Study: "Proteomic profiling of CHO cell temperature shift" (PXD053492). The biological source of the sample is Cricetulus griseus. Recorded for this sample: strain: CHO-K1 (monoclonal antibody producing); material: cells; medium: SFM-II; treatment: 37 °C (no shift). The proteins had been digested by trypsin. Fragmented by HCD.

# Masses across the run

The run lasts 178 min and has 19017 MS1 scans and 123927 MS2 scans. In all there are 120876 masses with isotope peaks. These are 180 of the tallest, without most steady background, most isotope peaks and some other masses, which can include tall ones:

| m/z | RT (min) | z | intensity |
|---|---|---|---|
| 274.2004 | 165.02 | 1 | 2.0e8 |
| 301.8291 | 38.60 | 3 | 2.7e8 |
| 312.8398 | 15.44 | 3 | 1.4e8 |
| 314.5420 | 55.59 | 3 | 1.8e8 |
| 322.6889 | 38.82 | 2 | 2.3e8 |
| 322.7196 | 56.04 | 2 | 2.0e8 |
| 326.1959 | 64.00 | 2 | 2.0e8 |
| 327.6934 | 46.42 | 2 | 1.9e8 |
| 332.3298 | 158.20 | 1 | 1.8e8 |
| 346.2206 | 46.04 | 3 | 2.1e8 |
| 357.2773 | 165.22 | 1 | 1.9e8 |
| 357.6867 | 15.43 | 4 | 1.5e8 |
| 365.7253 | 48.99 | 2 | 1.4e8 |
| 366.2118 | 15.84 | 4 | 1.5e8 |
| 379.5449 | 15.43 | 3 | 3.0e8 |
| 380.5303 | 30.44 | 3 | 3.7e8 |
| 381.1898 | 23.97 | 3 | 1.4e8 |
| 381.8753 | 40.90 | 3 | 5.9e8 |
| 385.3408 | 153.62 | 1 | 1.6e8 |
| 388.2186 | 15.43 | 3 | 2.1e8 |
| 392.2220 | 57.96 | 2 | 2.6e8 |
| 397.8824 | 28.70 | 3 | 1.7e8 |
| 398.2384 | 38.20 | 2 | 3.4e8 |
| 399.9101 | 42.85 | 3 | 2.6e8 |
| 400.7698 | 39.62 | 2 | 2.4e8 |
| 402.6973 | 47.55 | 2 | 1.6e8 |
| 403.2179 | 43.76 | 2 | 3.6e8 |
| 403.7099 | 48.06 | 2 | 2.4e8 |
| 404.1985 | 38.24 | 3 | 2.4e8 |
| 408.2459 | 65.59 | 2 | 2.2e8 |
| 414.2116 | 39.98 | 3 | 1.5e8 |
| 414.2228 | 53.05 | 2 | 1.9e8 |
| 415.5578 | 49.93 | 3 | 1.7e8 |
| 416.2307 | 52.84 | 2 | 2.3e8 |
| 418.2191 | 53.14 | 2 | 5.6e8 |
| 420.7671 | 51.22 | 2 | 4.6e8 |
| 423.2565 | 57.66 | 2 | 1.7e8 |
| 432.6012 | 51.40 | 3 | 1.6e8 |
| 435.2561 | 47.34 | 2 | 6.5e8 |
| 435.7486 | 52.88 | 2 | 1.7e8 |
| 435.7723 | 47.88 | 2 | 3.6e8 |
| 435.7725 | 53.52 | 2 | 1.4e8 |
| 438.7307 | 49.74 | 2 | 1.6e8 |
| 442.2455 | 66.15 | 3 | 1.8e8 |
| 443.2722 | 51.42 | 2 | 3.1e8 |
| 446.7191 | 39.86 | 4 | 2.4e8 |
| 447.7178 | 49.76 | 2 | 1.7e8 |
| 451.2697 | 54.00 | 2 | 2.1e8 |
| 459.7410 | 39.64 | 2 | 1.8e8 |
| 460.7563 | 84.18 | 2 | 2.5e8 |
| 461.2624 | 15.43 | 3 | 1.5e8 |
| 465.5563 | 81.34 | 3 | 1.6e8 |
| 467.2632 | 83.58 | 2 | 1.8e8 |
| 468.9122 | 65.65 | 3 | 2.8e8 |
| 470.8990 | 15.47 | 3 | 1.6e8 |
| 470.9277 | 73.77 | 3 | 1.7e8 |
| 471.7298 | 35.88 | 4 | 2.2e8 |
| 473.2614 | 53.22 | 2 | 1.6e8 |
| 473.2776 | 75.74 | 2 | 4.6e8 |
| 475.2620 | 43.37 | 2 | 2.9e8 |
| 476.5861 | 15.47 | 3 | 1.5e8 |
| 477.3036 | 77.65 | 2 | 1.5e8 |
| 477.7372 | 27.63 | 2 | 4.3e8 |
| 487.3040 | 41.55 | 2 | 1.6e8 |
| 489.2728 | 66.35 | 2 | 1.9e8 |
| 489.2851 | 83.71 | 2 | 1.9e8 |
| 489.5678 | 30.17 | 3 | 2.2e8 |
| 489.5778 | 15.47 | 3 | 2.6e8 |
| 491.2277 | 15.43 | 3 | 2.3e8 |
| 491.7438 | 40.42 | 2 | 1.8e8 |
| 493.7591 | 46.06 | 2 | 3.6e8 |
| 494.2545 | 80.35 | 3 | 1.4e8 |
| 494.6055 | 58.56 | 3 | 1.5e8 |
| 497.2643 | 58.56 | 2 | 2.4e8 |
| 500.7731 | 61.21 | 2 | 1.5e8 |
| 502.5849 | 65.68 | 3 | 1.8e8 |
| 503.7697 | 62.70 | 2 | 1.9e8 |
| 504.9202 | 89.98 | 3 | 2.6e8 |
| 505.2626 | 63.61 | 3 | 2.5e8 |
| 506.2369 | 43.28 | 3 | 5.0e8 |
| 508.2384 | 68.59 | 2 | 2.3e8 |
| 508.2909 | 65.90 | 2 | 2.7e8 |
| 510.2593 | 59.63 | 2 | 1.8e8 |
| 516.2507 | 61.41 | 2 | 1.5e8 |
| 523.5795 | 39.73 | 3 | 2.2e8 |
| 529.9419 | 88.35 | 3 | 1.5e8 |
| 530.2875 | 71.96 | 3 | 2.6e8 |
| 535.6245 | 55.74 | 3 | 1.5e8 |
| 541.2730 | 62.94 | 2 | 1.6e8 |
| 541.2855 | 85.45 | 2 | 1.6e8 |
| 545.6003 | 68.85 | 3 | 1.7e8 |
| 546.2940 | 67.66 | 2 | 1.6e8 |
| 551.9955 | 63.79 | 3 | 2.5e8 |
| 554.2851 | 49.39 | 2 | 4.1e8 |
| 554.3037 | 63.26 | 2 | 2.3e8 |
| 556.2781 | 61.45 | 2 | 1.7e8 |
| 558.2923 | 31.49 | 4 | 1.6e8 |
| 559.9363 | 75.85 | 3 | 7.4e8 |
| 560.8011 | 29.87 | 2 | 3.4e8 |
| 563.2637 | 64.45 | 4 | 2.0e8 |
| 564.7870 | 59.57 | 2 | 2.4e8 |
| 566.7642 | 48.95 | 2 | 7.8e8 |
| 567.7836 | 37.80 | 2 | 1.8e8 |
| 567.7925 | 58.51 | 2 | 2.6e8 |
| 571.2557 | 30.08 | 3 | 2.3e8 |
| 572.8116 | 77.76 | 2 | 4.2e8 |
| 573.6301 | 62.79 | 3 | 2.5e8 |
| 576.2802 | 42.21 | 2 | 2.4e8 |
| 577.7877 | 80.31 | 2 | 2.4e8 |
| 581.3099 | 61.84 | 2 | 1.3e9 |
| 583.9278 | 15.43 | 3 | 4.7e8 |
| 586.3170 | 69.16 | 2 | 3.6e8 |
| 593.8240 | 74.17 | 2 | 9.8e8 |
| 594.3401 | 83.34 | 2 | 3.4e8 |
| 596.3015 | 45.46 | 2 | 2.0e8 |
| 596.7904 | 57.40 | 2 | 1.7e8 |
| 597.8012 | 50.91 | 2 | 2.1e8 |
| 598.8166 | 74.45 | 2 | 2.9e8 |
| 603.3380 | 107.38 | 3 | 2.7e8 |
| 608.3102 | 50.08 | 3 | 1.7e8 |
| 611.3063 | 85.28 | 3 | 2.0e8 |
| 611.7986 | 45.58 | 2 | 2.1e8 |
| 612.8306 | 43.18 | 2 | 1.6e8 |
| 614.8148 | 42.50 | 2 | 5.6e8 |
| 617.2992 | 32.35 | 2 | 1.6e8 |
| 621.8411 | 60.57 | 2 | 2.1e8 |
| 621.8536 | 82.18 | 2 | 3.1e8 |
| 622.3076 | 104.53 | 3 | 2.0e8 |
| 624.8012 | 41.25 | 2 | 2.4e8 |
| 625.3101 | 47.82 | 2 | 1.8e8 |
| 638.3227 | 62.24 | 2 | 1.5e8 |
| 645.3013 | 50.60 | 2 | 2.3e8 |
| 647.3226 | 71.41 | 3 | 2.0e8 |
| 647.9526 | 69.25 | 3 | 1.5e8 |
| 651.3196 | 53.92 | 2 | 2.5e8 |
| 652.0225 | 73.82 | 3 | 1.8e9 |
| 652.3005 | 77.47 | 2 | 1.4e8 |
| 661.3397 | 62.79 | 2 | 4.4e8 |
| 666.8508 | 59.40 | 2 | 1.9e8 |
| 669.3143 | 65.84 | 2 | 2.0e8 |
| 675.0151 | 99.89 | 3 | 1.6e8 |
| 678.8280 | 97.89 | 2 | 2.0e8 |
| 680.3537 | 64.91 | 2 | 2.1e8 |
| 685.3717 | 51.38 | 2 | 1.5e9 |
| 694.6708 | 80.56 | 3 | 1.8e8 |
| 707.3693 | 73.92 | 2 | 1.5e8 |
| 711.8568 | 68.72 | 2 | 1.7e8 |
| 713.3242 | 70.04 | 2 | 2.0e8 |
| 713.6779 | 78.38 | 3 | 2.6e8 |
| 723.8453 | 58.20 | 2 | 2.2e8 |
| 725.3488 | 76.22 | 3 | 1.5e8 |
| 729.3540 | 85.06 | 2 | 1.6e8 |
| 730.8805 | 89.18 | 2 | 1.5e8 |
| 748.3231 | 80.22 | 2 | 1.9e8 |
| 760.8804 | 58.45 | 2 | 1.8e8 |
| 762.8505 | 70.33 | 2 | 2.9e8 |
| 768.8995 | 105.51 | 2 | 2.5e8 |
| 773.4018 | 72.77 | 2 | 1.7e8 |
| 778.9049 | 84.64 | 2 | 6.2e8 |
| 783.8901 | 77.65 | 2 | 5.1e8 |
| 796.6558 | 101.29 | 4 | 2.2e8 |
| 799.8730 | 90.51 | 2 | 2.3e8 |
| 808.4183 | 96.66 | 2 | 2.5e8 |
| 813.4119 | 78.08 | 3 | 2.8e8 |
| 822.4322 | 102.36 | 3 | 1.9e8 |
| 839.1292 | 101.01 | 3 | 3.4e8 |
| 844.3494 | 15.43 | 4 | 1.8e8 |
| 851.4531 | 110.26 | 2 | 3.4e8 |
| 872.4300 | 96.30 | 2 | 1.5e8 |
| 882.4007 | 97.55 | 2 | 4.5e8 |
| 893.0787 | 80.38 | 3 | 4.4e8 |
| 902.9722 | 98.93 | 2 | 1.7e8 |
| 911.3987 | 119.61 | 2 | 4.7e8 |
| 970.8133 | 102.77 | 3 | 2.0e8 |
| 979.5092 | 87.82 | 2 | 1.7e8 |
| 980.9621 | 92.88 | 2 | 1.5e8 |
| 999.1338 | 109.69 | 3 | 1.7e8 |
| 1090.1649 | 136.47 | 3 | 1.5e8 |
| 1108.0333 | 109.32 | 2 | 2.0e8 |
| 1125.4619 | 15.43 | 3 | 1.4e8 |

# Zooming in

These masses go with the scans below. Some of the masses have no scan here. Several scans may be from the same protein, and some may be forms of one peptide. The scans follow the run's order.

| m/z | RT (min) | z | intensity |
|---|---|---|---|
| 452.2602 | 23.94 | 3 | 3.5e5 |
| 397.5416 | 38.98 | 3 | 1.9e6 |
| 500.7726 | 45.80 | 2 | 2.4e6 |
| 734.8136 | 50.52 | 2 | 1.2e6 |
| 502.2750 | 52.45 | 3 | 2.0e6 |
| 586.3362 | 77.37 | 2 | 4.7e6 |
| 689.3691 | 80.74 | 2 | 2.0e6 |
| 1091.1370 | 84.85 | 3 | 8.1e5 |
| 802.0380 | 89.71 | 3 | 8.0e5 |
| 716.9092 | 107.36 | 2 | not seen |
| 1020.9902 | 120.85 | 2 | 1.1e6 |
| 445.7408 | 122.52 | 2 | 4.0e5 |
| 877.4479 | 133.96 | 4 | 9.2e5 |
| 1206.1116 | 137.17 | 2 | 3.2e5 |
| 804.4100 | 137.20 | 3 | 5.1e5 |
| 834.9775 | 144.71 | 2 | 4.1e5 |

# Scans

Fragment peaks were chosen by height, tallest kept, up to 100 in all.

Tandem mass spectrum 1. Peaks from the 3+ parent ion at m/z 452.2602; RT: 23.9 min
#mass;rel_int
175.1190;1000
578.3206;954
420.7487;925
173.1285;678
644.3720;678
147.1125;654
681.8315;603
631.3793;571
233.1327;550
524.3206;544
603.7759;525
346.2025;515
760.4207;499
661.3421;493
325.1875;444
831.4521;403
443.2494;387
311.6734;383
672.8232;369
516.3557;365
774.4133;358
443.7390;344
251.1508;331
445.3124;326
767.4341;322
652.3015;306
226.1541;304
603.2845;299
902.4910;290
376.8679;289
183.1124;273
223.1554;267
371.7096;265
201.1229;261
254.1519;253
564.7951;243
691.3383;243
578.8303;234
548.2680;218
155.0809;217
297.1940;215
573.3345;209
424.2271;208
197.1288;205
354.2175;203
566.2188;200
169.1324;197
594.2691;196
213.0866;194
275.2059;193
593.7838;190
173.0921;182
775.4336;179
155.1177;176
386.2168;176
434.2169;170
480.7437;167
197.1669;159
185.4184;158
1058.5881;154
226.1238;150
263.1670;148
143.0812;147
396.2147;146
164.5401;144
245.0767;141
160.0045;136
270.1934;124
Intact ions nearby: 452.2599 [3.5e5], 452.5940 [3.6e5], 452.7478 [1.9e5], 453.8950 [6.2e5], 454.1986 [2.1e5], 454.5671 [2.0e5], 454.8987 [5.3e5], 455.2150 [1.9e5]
Top hit: KAPGVAAEDAGLKK (prob. 99%)
Source protein: DCN1-like protein (Dcun1d5, A0A9J7FXM0)
Labelled peaks: 147.1125 (y1+ +K); 275.2059 (y2+ +K); 445.3124 (y4+ +GL); 516.3557 (y5+ +A); 631.3793 (y6+ +D); 760.4207 (y7+ +E); 831.4521 (y8+ +A); 902.4910 (y9+ +A); 1058.5881 (y11+ +GV); 578.3206 (y12++ +P); 297.1940 (b3+ +KAP); 354.2175 (b4+ +G); 524.3206 (b6+ +VA); 371.7096 (y7-H2O++); 183.1124 (b2-NH3+); 254.1519 (b6-NH3++); 325.1875 (internal APGV)

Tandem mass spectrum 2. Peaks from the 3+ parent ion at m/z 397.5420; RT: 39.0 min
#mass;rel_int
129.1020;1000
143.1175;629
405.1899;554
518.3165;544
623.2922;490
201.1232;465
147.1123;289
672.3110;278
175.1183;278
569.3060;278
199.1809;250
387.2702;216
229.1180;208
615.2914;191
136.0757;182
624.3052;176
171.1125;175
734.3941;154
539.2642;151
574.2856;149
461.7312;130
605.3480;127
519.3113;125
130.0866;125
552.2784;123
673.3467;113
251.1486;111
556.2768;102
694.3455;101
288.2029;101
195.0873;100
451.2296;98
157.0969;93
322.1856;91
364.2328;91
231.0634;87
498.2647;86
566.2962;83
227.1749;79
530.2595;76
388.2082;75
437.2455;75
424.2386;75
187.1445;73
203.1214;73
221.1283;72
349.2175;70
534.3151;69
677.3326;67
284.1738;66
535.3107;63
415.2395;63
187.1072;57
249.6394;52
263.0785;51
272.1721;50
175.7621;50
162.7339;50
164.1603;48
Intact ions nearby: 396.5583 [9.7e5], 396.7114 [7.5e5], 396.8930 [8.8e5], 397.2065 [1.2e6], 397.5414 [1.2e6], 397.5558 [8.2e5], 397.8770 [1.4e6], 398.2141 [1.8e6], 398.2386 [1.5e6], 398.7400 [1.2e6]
Top hit: IDDLEAHLHK (prob. 99%)
Source protein: Golgin subfamily A member 4 isoform X2 (Golga4, A0A9J7FX88)
Labelled peaks: 147.1123 (y1+ +K); 284.1738 (y2+ +H); 534.3151 (y4+ +HL); 605.3480 (y5+ +A); 734.3941 (y6+ +E); 424.2386 (y7++ +L); 539.2642 (y9++ +DD); 229.1180 (b2+ +ID); 129.1020 (y1-H2O+); 130.0866 (y1-NH3+); 415.2395 (y7-H2O++); 530.2595 (y9-H2O++); 201.1232 (a2+)

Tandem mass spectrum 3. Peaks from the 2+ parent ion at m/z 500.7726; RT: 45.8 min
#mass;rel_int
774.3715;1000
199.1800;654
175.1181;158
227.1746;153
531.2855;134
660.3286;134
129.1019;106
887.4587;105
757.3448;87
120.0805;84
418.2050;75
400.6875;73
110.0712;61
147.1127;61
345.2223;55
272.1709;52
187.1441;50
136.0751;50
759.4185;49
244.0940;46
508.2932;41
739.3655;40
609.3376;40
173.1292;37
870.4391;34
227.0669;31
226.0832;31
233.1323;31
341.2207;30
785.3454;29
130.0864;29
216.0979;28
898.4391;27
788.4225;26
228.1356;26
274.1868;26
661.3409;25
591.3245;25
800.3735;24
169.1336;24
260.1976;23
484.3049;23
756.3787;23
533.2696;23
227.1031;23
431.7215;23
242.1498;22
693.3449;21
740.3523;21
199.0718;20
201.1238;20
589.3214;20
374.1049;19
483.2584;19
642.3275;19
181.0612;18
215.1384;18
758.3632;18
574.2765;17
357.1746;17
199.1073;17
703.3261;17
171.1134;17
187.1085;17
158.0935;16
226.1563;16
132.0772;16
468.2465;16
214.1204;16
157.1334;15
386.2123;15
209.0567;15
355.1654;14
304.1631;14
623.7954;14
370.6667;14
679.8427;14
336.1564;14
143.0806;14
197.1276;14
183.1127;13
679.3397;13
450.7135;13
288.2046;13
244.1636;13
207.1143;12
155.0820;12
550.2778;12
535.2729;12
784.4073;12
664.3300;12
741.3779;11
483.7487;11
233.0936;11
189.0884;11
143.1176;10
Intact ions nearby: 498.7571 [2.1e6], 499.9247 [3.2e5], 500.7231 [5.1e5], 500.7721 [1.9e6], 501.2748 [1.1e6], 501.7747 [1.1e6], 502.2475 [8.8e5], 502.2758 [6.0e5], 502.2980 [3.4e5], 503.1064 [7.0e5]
Top hit: LINELNER (prob. 99%)
Source protein: RNA-binding motif protein, X-linked 2 (Rbmx2, A0A9J7GM65)
Labelled peaks: 175.1181 (y1+ +R); 304.1631 (y2+ +E); 418.2050 (y3+ +N); 531.2855 (y4+ +L); 660.3286 (y5+ +E); 774.3715 (y6+ +N); 887.4587 (y7+ +I); 227.1746 (b2+ +LI); 341.2207 (b3+ +N); 158.0935 (y1-NH3+); 642.3275 (y5-H2O+); 757.3448 (y6-NH3+); 870.4391 (y7-NH3+); 199.1800 (a2+); 216.0979 (internal NE-CO); 226.0832 (internal NE-H2O); 228.1356 (internal IN); 244.0940 (internal NE); 357.1746 (internal INE)

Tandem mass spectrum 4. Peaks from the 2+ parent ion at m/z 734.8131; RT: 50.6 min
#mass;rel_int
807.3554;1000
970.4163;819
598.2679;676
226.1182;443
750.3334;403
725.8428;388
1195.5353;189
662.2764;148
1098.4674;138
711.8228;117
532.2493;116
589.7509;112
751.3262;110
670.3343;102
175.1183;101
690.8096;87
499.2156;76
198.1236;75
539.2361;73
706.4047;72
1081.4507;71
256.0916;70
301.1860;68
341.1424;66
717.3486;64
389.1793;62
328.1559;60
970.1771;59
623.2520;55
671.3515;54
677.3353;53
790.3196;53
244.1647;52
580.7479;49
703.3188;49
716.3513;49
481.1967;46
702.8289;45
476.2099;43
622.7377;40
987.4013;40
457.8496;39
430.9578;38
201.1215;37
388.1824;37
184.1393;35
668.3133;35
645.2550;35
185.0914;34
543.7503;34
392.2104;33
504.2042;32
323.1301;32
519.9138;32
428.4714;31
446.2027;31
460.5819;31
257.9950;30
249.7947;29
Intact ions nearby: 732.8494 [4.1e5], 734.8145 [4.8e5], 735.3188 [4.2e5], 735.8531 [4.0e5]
Top hit: GTDPQYGPNGC(+57.02)FR (prob. 99%)
Source protein: Inhibitor of nuclear factor kappa-B kinase subunit beta (Ikbkb, A0A8C2MFN1)
Labelled peaks: 175.1183 (y1+ +R); 539.2361 (y4+ +GC(+57.02)F); 750.3334 (y6+ +PN); 807.3554 (y7+ +G); 970.4163 (y8+ +Y); 1098.4674 (y9+ +Q); 1195.5353 (y10+ +P); 598.2679 (y10++); 499.2156 (b5+); 662.2764 (b6+ +Y); 1081.4507 (y9-NH3+); 589.7509 (y10-NH3++); 256.0916 (b3-H2O+); 645.2550 (b6-NH3+); 198.1236 (internal PQ-CO); 226.1182 (internal PQ); 341.1424 (internal DPQ); 389.1793 (internal PQY); 446.2027 (internal PQYG); 504.2042 (internal DPQY)

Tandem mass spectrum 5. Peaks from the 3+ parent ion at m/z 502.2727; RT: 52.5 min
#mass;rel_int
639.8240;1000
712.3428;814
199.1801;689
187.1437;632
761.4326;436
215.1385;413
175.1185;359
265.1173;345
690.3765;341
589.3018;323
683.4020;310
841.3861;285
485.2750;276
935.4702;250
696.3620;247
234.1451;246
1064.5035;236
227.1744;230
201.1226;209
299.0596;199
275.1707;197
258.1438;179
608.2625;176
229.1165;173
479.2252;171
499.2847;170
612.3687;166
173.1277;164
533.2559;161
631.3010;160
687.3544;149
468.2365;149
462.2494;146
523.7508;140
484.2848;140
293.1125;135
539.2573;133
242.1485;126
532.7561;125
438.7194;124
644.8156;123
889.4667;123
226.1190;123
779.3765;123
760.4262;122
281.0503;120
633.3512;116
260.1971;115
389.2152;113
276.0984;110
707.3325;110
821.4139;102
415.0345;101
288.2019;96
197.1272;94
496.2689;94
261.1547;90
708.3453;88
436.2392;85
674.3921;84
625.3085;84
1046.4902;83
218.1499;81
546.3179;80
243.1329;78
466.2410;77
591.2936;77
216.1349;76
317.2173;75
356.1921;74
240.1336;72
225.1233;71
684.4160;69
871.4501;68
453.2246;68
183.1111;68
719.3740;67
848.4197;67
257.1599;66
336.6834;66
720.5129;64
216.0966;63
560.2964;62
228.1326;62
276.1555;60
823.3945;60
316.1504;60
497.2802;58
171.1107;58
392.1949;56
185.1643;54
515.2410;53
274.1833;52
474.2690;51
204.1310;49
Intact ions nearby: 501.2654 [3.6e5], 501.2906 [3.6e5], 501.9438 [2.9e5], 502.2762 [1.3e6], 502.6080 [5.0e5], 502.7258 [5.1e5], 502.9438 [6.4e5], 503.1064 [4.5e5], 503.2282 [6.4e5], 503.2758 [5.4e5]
Top hit: LLTLESEKEEVSK (prob. 99%)
Source protein: Golgin subfamily A member 4 isoform X2 (Golga4, A0A9J7FX88)
Labelled peaks: 234.1451 (y2+ +SK); 462.2494 (y4+ +EV); 591.2936 (y5+ +E); 848.4197 (y7+ +EK); 935.4702 (y8+ +S); 468.2365 (y8++); 1064.5035 (y9+ +E); 532.7561 (y9++); 589.3018 (y10++ +L); 639.8240 (y11++ +T); 696.3620 (y12++ +L); 227.1744 (b2+ +LL); 216.1349 (y2-H2O+); 1046.4902 (y9-H2O+); 523.7508 (y9-H2O++); 631.3010 (y11-NH3++); 687.3544 (y12-H2O++); 199.1801 (a2+); 496.2689 (precursor-H2O+++); 316.1504 (internal EVS); 533.2559 (y9++ M+1)
Probable second peptide in the scan: KAEIGIAMGSGTAVAK, charge 3, m/z 501.94; its peaks: 218.1499 (y2+); 317.2173 (y3+); 499.2847 (b5+); 546.3179 (y6+); 612.3687 (b6+); 633.3512 (y7+); 683.4020 (b7+); 690.3765 (y8+); 821.4139 (y9+)

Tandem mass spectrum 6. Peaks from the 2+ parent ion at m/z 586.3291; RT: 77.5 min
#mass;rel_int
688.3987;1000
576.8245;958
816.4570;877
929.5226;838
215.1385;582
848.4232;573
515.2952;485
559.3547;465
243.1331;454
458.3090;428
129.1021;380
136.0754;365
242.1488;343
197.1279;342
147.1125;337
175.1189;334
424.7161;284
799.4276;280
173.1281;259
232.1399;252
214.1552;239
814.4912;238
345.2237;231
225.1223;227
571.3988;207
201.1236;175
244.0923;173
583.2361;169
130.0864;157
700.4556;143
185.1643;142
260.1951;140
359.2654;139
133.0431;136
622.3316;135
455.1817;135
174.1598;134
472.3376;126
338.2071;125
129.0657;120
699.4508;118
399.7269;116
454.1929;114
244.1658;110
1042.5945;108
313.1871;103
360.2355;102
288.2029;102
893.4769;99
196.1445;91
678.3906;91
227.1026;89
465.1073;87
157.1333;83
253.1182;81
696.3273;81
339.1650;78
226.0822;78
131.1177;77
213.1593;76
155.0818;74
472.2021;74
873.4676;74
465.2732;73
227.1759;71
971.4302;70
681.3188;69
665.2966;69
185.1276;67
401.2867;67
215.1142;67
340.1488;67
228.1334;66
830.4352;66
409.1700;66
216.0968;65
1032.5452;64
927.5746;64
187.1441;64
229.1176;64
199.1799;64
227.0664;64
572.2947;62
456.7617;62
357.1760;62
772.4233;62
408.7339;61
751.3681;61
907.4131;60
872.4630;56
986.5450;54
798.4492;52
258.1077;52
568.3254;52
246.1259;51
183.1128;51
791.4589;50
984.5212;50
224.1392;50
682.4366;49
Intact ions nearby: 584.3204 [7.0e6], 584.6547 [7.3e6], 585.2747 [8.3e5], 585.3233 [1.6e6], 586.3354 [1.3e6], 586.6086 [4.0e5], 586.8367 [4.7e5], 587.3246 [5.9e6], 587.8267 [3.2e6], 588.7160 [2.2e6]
Top hit: QLDDQILIGR with an M+1 precursor (prob. 99%)
Source protein: Golgin subfamily A member 4 isoform X2 (Golga4, A0A9J7FX88)
Labelled peaks: 175.1189 (y1+ +R); 232.1399 (y2+ +G); 345.2237 (y3+ +I); 458.3090 (y4+ +L); 571.3988 (y5+ +I); 699.4508 (y6+ +Q); 814.4912 (y7+ +D); 1042.5945 (y9+ +LD); 242.1488 (b2+ +QL); 357.1760 (b3+ +D); 472.2021 (b4+ +D); 215.1142 (y2-NH3+); 682.4366 (y6-NH3+); 224.1392 (b2-H2O+); 225.1223 (b2-NH3+); 339.1650 (b3-H2O+); 340.1488 (b3-NH3+); 454.1929 (b4-H2O+); 455.1817 (b4-NH3+); 583.2361 (b5-NH3+); 696.3273 (b6-NH3+); 214.1552 (a2+); 576.8245 (precursor-H2O++); 700.4556 (y6+ M+1)

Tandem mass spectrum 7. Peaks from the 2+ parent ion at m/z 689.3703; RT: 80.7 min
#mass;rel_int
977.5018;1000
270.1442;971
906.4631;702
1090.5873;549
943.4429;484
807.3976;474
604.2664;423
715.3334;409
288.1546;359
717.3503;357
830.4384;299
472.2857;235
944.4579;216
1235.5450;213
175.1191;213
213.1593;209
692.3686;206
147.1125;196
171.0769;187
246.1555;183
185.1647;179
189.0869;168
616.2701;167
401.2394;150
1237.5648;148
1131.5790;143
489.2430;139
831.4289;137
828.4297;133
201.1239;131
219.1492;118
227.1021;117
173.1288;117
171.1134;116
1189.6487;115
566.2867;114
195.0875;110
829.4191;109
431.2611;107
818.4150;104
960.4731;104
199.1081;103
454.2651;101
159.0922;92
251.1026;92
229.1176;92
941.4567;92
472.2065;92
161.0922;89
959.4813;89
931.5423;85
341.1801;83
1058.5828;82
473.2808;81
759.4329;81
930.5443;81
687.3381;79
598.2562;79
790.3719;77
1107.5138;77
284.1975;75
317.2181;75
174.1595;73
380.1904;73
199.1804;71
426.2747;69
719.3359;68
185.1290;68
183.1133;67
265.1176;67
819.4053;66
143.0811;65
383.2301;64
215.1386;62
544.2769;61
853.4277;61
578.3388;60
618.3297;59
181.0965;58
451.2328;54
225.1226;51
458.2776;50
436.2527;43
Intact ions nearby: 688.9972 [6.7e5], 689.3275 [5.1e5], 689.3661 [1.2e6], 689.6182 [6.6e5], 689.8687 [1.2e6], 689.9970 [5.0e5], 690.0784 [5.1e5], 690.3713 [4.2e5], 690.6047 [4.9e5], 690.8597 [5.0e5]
Top hit: STVLAVDNFNGIK (prob. 99%)
Source protein: RNA-binding motif protein, X-linked 2 (Rbmx2, A0A9J7GM65)
Labelled peaks: 147.1125 (y1+ +K); 317.2181 (y3+ +GI); 431.2611 (y4+ +N); 692.3686 (y6+ +NF); 807.3976 (y7+ +D); 906.4631 (y8+ +V); 977.5018 (y9+ +A); 1090.5873 (y10+ +L); 1189.6487 (y11+ +V); 189.0869 (b2+ +ST); 288.1546 (b3+ +V); 401.2394 (b4+ +L); 790.3719 (y7-NH3+); 960.4731 (y9-NH3+); 171.0769 (b2-H2O+); 270.1442 (b3-H2O+); 383.2301 (b4-H2O+); 454.2651 (b5-H2O+); 161.0922 (a2+); 171.1134 (internal AV); 173.1288 (internal TV-CO); 183.1133 (internal TV-H2O); 185.1290 (internal LA); 185.1647 (internal VL-CO); 201.1239 (internal TV); 213.1593 (internal VL); 284.1975 (internal VLA)
Probable second peptide in the scan: RAEDGSVIDYELIDQDAR, charge 3, m/z 688.99; its peaks: 175.1191 (y1+); 246.1555 (y2+); 489.2430 (y4+); 604.2664 (y5+); 616.2701 (b6+); 715.3334 (b7+); 717.3503 (y6+); 830.4384 (y7+); 943.4429 (b9+); 959.4813 (y8+); 1235.5450 (b11+); 1237.5648 (y10+)

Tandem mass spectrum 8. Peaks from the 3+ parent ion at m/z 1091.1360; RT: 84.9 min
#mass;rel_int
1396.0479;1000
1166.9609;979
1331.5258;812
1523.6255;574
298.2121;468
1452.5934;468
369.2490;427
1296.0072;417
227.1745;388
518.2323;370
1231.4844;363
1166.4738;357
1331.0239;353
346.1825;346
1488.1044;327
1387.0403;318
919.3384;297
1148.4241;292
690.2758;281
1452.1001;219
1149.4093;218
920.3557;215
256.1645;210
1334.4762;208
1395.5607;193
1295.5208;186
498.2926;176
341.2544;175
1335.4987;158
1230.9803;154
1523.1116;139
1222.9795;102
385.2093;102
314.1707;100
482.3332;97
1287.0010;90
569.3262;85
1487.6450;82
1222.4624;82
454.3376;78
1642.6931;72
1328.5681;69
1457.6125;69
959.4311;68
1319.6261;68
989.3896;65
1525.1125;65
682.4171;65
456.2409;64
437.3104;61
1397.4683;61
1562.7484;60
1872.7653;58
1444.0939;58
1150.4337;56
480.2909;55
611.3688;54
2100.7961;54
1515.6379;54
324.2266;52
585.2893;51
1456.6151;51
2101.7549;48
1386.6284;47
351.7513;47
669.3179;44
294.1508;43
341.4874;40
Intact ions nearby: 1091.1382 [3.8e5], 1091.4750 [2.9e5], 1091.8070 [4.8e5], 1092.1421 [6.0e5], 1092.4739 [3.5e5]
Top hit: LLAALEAEEPEEERELDADGGDGGDGDGDGGGR (prob. 90%)
Source protein: Heterogeneous nuclear ribonucleoprotein U-like 1 (A0A8C2MB47)
Labelled peaks: 346.1825 (y4+); 518.2323 (y6+ +GD); 690.2758 (y8+ +GD); 919.3384 (y11+ +GGD); 1148.4241 (y14+ +GGD); 1334.4762 (y16+ +AD); 1166.4738 (y24++); 1230.9803 (y25++ +E); 1295.5208 (y26++ +E); 1331.0239 (y27++ +A); 1395.5607 (y28++ +E); 1452.1001 (y29++ +L); 1523.1116 (y31++ +AA); 227.1745 (b2+ +LL); 298.2121 (b3+ +A); 369.2490 (b4+ +A); 482.3332 (b5+ +L); 611.3688 (b6+ +E); 682.4171 (b7+ +A); 1222.4624 (y25-NH3++); 1287.0010 (y26-NH3++); 1387.0403 (y28-NH3++); 1562.7484 (b14-H2O+); 341.2544 (a4+); 454.3376 (a5+); 256.1645 (internal LAA); 314.1707 (internal ALE); 385.2093 (internal AALE); 1231.4844 (y25++ M+1); 1331.5258 (y27++ M+1); 1452.5934 (y29++ M+1)

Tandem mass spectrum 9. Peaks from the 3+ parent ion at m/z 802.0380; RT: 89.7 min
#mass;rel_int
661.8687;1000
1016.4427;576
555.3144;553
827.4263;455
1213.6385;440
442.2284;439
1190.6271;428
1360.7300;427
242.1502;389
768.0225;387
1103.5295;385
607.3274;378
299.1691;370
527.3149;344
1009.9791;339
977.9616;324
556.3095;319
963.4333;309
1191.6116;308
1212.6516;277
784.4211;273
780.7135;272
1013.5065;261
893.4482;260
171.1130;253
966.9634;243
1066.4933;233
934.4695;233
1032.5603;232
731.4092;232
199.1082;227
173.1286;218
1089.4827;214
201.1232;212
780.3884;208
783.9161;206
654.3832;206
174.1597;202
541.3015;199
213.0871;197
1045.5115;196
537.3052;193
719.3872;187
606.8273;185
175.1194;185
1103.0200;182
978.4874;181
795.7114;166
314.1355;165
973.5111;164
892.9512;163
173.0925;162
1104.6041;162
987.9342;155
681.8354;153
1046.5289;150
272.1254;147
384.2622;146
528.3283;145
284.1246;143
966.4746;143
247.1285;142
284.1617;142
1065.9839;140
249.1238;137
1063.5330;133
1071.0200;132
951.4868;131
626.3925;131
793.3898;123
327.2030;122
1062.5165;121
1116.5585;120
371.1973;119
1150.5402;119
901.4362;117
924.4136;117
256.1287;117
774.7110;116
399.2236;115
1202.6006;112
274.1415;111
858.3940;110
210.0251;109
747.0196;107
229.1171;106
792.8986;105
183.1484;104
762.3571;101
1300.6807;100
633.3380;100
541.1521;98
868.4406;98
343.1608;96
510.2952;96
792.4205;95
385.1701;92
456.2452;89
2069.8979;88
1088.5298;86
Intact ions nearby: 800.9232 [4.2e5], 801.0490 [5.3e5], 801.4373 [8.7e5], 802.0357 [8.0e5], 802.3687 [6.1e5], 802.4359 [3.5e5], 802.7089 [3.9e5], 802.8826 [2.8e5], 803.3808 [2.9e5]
Top hit: TPDASM(+15.99)MSEDPISNLC(+57.02)RPPLR with an M+1 precursor (prob. 90%) / TPDASMM(+15.99)SEDPISNLC(+57.02)RPPLR with an M+1 precursor (prob. 5%)
Positional isomers that this scan does not fully resolve.
Source protein: Torsin-1A-interacting protein 1 (Tor1aip1, A0A9J7G567)
Labelled peaks for the first candidate: 175.1194 (y1+ +R); 661.8687 (y11++); 719.3872 (y12++ +D); 783.9161 (y13++ +E); 827.4263 (y14++ +S); 892.9512 (y15++ +M); 966.4746 (y16++ +M(+15.99)); 1009.9791 (y17++ +S); 1045.5115 (y18++ +A); 1103.0200 (y19++ +D); 768.0225 (y20+++ +P); 199.1082 (b2+ +TP); 314.1355 (b3+ +D); 385.1701 (b4+ +A); 934.4695 (y16-CH4SO++); 171.1130 (a2+); 795.7114 (precursor-H2O+++); 784.4211 (y13++ M+1); 893.4482 (y15++ M+1); 1103.5295 (y19++ M+1)

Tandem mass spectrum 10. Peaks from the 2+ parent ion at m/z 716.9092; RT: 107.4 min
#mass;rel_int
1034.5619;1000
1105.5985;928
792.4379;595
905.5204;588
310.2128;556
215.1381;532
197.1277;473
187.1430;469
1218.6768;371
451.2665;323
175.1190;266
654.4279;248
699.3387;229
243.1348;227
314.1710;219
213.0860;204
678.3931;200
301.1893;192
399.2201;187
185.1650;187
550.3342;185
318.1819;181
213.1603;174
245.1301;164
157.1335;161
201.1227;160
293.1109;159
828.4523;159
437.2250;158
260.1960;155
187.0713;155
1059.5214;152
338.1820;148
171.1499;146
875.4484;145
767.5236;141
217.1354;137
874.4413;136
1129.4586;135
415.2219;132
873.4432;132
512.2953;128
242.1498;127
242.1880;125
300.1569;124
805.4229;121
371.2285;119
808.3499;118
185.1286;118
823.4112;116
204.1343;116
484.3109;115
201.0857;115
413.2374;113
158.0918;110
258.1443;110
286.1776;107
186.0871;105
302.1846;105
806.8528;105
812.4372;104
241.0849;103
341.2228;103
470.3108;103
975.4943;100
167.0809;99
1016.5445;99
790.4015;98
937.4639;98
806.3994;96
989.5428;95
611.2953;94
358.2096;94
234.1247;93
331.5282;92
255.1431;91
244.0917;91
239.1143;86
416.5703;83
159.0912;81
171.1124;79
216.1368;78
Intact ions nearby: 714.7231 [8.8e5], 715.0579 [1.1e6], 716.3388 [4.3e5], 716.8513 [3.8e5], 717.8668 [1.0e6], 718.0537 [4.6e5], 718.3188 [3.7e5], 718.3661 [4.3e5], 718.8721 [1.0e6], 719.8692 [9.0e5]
Top hit: LTLAELNQVLYR (prob. 99%)
Source protein: Glycogen debranching enzyme (Agl, A0A9J7F591)
Labelled peaks: 175.1190 (y1+ +R); 338.1820 (y2+ +Y); 451.2665 (y3+ +L); 550.3342 (y4+ +V); 678.3931 (y5+ +Q); 792.4379 (y6+ +N); 905.5204 (y7+ +L); 1034.5619 (y8+ +E); 1105.5985 (y9+ +A); 1218.6768 (y10+ +L); 215.1381 (b2+ +LT); 158.0918 (y1-NH3+); 1016.5445 (y8-H2O+); 197.1277 (b2-H2O+); 310.2128 (b3-H2O+); 187.1430 (a2+); 157.1335 (internal LA-CO); 185.1286 (internal LA); 185.1650 (internal VL-CO); 201.0857 (internal AE); 213.1603 (internal VL); 243.1348 (internal EL); 286.1776 (internal TLA); 314.1710 (internal LAE)

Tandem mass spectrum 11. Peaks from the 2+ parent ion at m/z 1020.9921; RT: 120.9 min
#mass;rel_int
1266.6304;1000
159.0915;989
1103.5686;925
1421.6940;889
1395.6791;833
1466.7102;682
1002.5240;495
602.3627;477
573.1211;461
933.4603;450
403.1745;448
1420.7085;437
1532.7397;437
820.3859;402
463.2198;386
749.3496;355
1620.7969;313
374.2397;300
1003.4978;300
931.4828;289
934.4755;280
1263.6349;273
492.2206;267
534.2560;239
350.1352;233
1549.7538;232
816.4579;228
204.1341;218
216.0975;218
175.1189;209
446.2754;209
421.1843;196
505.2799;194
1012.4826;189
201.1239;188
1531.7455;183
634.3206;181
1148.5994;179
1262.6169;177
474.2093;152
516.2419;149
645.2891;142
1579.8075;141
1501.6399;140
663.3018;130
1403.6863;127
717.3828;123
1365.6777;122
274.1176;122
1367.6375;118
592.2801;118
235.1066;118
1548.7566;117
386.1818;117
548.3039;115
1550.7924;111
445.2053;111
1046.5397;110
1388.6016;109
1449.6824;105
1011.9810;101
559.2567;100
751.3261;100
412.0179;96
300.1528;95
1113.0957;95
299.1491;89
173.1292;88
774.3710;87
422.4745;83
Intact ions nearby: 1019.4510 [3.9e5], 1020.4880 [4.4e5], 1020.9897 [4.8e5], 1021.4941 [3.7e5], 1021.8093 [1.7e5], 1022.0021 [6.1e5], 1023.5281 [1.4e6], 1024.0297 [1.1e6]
Top hit: no peptide assigned
Part of the spectrum fits: FSWAQGTDTILADEMGLGK, charge 2, m/z 1020.48; its peaks: 204.1341 (y2+); 235.1066 (b2+); 374.2397 (y4+); 421.1843 (b3+); 492.2206 (b4+); 505.2799 (y5+); 634.3206 (y6+); 749.3496 (y7+); 820.3859 (y8+); 1548.7566 (y15+)

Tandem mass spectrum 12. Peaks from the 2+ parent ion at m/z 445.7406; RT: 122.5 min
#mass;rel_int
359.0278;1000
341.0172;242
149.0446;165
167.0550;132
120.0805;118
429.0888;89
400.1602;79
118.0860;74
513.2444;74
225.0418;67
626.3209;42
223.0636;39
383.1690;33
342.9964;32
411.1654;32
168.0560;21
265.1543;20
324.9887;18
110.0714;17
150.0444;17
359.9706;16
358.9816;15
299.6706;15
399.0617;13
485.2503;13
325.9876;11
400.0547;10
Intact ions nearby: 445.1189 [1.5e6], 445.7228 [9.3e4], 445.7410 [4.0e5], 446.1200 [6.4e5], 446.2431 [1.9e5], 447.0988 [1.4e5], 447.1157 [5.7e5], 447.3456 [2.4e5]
Top hit: DFHILFV (prob. 70%) / something else (prob. 30%)
Source protein: Vacuolar protein sorting-associated protein 33A (Vps33a, A0A8C2MQU4), if the peptide is right
Labelled peaks: 118.0860 (y1+ +V); 265.1543 (y2+ +F); 400.1602 (b3+ +DFH); 513.2444 (b4+ +I); 485.2503 (a4+); 110.0714 (immonium H); 120.0805 (immonium F)

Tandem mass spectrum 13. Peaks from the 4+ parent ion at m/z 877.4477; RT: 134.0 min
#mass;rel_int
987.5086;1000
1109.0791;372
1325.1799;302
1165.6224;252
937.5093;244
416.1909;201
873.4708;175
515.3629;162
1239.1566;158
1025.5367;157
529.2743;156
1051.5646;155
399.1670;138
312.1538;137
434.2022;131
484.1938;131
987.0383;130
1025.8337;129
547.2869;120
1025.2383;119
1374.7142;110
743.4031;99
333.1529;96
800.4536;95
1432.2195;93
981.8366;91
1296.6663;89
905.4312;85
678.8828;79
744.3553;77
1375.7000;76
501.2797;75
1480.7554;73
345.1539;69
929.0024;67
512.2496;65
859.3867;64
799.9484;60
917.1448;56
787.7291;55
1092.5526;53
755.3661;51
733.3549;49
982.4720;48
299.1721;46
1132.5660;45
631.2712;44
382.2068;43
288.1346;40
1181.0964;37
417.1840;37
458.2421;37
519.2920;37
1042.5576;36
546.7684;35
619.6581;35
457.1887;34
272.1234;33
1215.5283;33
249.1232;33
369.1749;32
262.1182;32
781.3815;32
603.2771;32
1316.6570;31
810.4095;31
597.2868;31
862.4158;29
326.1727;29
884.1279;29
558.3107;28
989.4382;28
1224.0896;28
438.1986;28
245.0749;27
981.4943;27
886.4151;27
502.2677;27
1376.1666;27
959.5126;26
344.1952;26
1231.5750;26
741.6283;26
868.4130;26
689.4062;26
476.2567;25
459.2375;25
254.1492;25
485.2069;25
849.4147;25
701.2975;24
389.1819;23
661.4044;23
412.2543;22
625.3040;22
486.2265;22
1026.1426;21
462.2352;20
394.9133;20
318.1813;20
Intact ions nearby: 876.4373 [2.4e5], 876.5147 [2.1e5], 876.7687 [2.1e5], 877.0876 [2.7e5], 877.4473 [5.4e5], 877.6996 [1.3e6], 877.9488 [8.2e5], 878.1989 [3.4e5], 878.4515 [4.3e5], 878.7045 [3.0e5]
Top hit: ANFTLPDVGDFLDEVQFIELQREEADKLVR (prob. 99%)
Source protein: Heterogeneous nuclear ribonucleoprotein U-like 1 (A0A8C2MB47)
Labelled peaks: 515.3629 (y4+); 959.5126 (y8+); 558.3107 (y9++ +R); 678.8828 (y11++ +LQ); 743.4031 (y12++ +E); 799.9484 (y13++ +I); 873.4708 (y14++ +F); 937.5093 (y15++ +Q); 987.0383 (y16++ +V); 1051.5646 (y17++ +E); 1109.0791 (y18++ +D); 1165.6224 (y19++ +L); 1239.1566 (y20++ +F); 1296.6663 (y21++ +D); 1325.1799 (y22++ +G); 1374.7142 (y23++ +V); 1432.2195 (y24++ +D); 1480.7554 (y25++ +P); 987.5086 (y25+++); 333.1529 (b3+ +ANF); 434.2022 (b4+ +T); 547.2869 (b5+ +L); 929.0024 (y15-NH3++); 1042.5576 (y17-H2O++); 1316.6570 (y22-NH3++); 416.1909 (b4-H2O+); 529.2743 (b5-H2O+); 519.2920 (a5+); 245.0749 (internal DE); 249.1232 (internal FT); 262.1182 (internal NF); 272.1234 (internal DVG); 312.1538 (internal PDV); 326.1727 (internal LPD); 369.1749 (internal PDVG); 486.2265 (internal REEA); 631.2712 (internal PDVGDF); 800.4536 (y13++ M+1)

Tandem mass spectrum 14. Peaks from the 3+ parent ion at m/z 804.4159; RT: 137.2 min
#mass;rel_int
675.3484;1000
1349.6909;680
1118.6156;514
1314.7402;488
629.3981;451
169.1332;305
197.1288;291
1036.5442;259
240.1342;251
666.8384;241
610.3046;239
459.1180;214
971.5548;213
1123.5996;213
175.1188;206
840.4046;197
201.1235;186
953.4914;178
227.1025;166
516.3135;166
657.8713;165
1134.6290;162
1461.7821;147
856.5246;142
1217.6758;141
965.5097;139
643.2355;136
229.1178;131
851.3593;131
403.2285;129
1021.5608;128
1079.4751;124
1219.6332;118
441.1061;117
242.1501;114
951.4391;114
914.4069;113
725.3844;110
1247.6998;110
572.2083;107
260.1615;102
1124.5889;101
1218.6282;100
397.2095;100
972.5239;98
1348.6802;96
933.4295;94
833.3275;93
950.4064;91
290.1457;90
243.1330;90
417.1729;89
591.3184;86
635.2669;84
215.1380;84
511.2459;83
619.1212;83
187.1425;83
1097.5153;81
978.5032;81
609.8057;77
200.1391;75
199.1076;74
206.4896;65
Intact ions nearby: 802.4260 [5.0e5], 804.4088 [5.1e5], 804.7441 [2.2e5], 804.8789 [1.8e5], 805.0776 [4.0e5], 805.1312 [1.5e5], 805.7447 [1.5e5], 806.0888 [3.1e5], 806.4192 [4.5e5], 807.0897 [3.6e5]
Top hit: EFTGSQNSVFPVFDNLLLLDR (prob. 90%)
Source protein: Vacuolar protein sorting-associated protein 33A (Vps33a, A0A8C2MQU4)
Labelled peaks: 175.1188 (y1+ +R); 290.1457 (y2+ +D); 403.2285 (y3+ +L); 516.3135 (y4+ +L); 629.3981 (y5+ +L); 856.5246 (y7+ +NL); 971.5548 (y8+ +D); 1118.6156 (y9+ +F); 1217.6758 (y10+ +V); 1314.7402 (y11+ +P); 657.8713 (y11++); 1461.7821 (y12+ +F); 851.3593 (b8+); 950.4064 (b9+ +V); 417.1729 (b4-H2O+); 833.3275 (b8-H2O+); 1079.4751 (b10-H2O+)

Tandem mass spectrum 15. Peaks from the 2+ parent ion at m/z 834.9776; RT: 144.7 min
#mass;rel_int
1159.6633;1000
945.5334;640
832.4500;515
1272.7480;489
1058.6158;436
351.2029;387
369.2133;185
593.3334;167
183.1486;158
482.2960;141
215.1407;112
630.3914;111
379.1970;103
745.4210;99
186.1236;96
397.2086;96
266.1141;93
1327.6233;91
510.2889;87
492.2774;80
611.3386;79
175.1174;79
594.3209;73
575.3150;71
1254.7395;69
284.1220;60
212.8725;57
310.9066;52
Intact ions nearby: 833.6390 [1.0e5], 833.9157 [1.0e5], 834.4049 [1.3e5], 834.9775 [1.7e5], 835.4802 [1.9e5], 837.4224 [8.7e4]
Top hit: EGPILTLLSDIASALR (prob. 99%)
Source protein: Inhibitor of nuclear factor kappa-B kinase subunit beta (Ikbkb, A0A8C2MFN1)
Labelled peaks: 175.1174 (y1+ +R); 630.3914 (y6+); 745.4210 (y7+ +D); 832.4500 (y8+ +S); 945.5334 (y9+ +L); 1058.6158 (y10+ +L); 1159.6633 (y11+ +T); 1272.7480 (y12+ +L); 284.1220 (b3+ +EGP); 397.2086 (b4+ +I); 510.2889 (b5+ +L); 611.3386 (b6+ +T); 1254.7395 (y12-H2O+); 266.1141 (b3-H2O+); 379.1970 (b4-H2O+); 492.2774 (b5-H2O+); 593.3334 (b6-H2O+); 369.2133 (a4+); 482.2960 (a5+)

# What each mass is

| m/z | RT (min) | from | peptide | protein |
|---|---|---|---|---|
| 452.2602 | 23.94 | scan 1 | KAPGVAAEDAGLKK | Dcun1d5 |
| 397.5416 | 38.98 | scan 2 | IDDLEAHLHK | Golga4 |
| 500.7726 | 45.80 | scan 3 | LINELNER | Rbmx2 |
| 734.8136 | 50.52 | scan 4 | GTDPQYGPNGC(+57.02)FR | Ikbkb |
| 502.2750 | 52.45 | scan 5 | LLTLESEKEEVSK | Golga4 |
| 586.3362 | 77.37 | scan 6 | QLDDQILIGR with an M+1 precursor | Golga4 |
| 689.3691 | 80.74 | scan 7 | STVLAVDNFNGIK | Rbmx2 |
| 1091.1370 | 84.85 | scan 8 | LLAALEAEEPEEERELDADGGDGGDGDGDGGGR | Heterogeneous nuclear ribonucleoprotein U-like 1 (A0A8C2MB47) |
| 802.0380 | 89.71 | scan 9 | TPDASM(+15.99)MSEDPISNLC(+57.02)RPPLR with an M+1 precursor (site uncertain) | Tor1aip1 |
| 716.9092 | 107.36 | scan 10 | LTLAELNQVLYR | Agl |
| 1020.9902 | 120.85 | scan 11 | unknown | - |
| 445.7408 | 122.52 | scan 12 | DFHILFV (uncertain) | Vps33a, if the peptide is right |
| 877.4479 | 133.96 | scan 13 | ANFTLPDVGDFLDEVQFIELQREEADKLVR | Heterogeneous nuclear ribonucleoprotein U-like 1 (A0A8C2MB47) |
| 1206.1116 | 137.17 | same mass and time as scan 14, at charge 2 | EFTGSQNSVFPVFDNLLLLDR | Vps33a |
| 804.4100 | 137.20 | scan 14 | EFTGSQNSVFPVFDNLLLLDR | Vps33a |
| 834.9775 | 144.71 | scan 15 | EGPILTLLSDIASALR | Ikbkb |

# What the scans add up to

- Scans 2, 5 and 6: 3 peptides of Golgin subfamily A member 4 isoform X2 (Golga4, A0A9J7FX88). These scans cover residues 834-843, 1126-1138 and 1828-1837 of its 2271 residues.
- Scans 3 and 7: 2 peptides of RNA-binding motif protein, X-linked 2 (Rbmx2, A0A9J7GM65). These scans cover residues 61-68 and 141-153 of its 412 residues.
- Scans 4 and 15: 2 peptides of Inhibitor of nuclear factor kappa-B kinase subunit beta (Ikbkb, A0A8C2MFN1). These scans cover residues 119-134 and 289-301 of its 757 residues.
- Scans 8 and 13: 2 peptides of Heterogeneous nuclear ribonucleoprotein U-like 1 (A0A8C2MB47). These scans cover residues 33-65 and 588-617 of its 885 residues.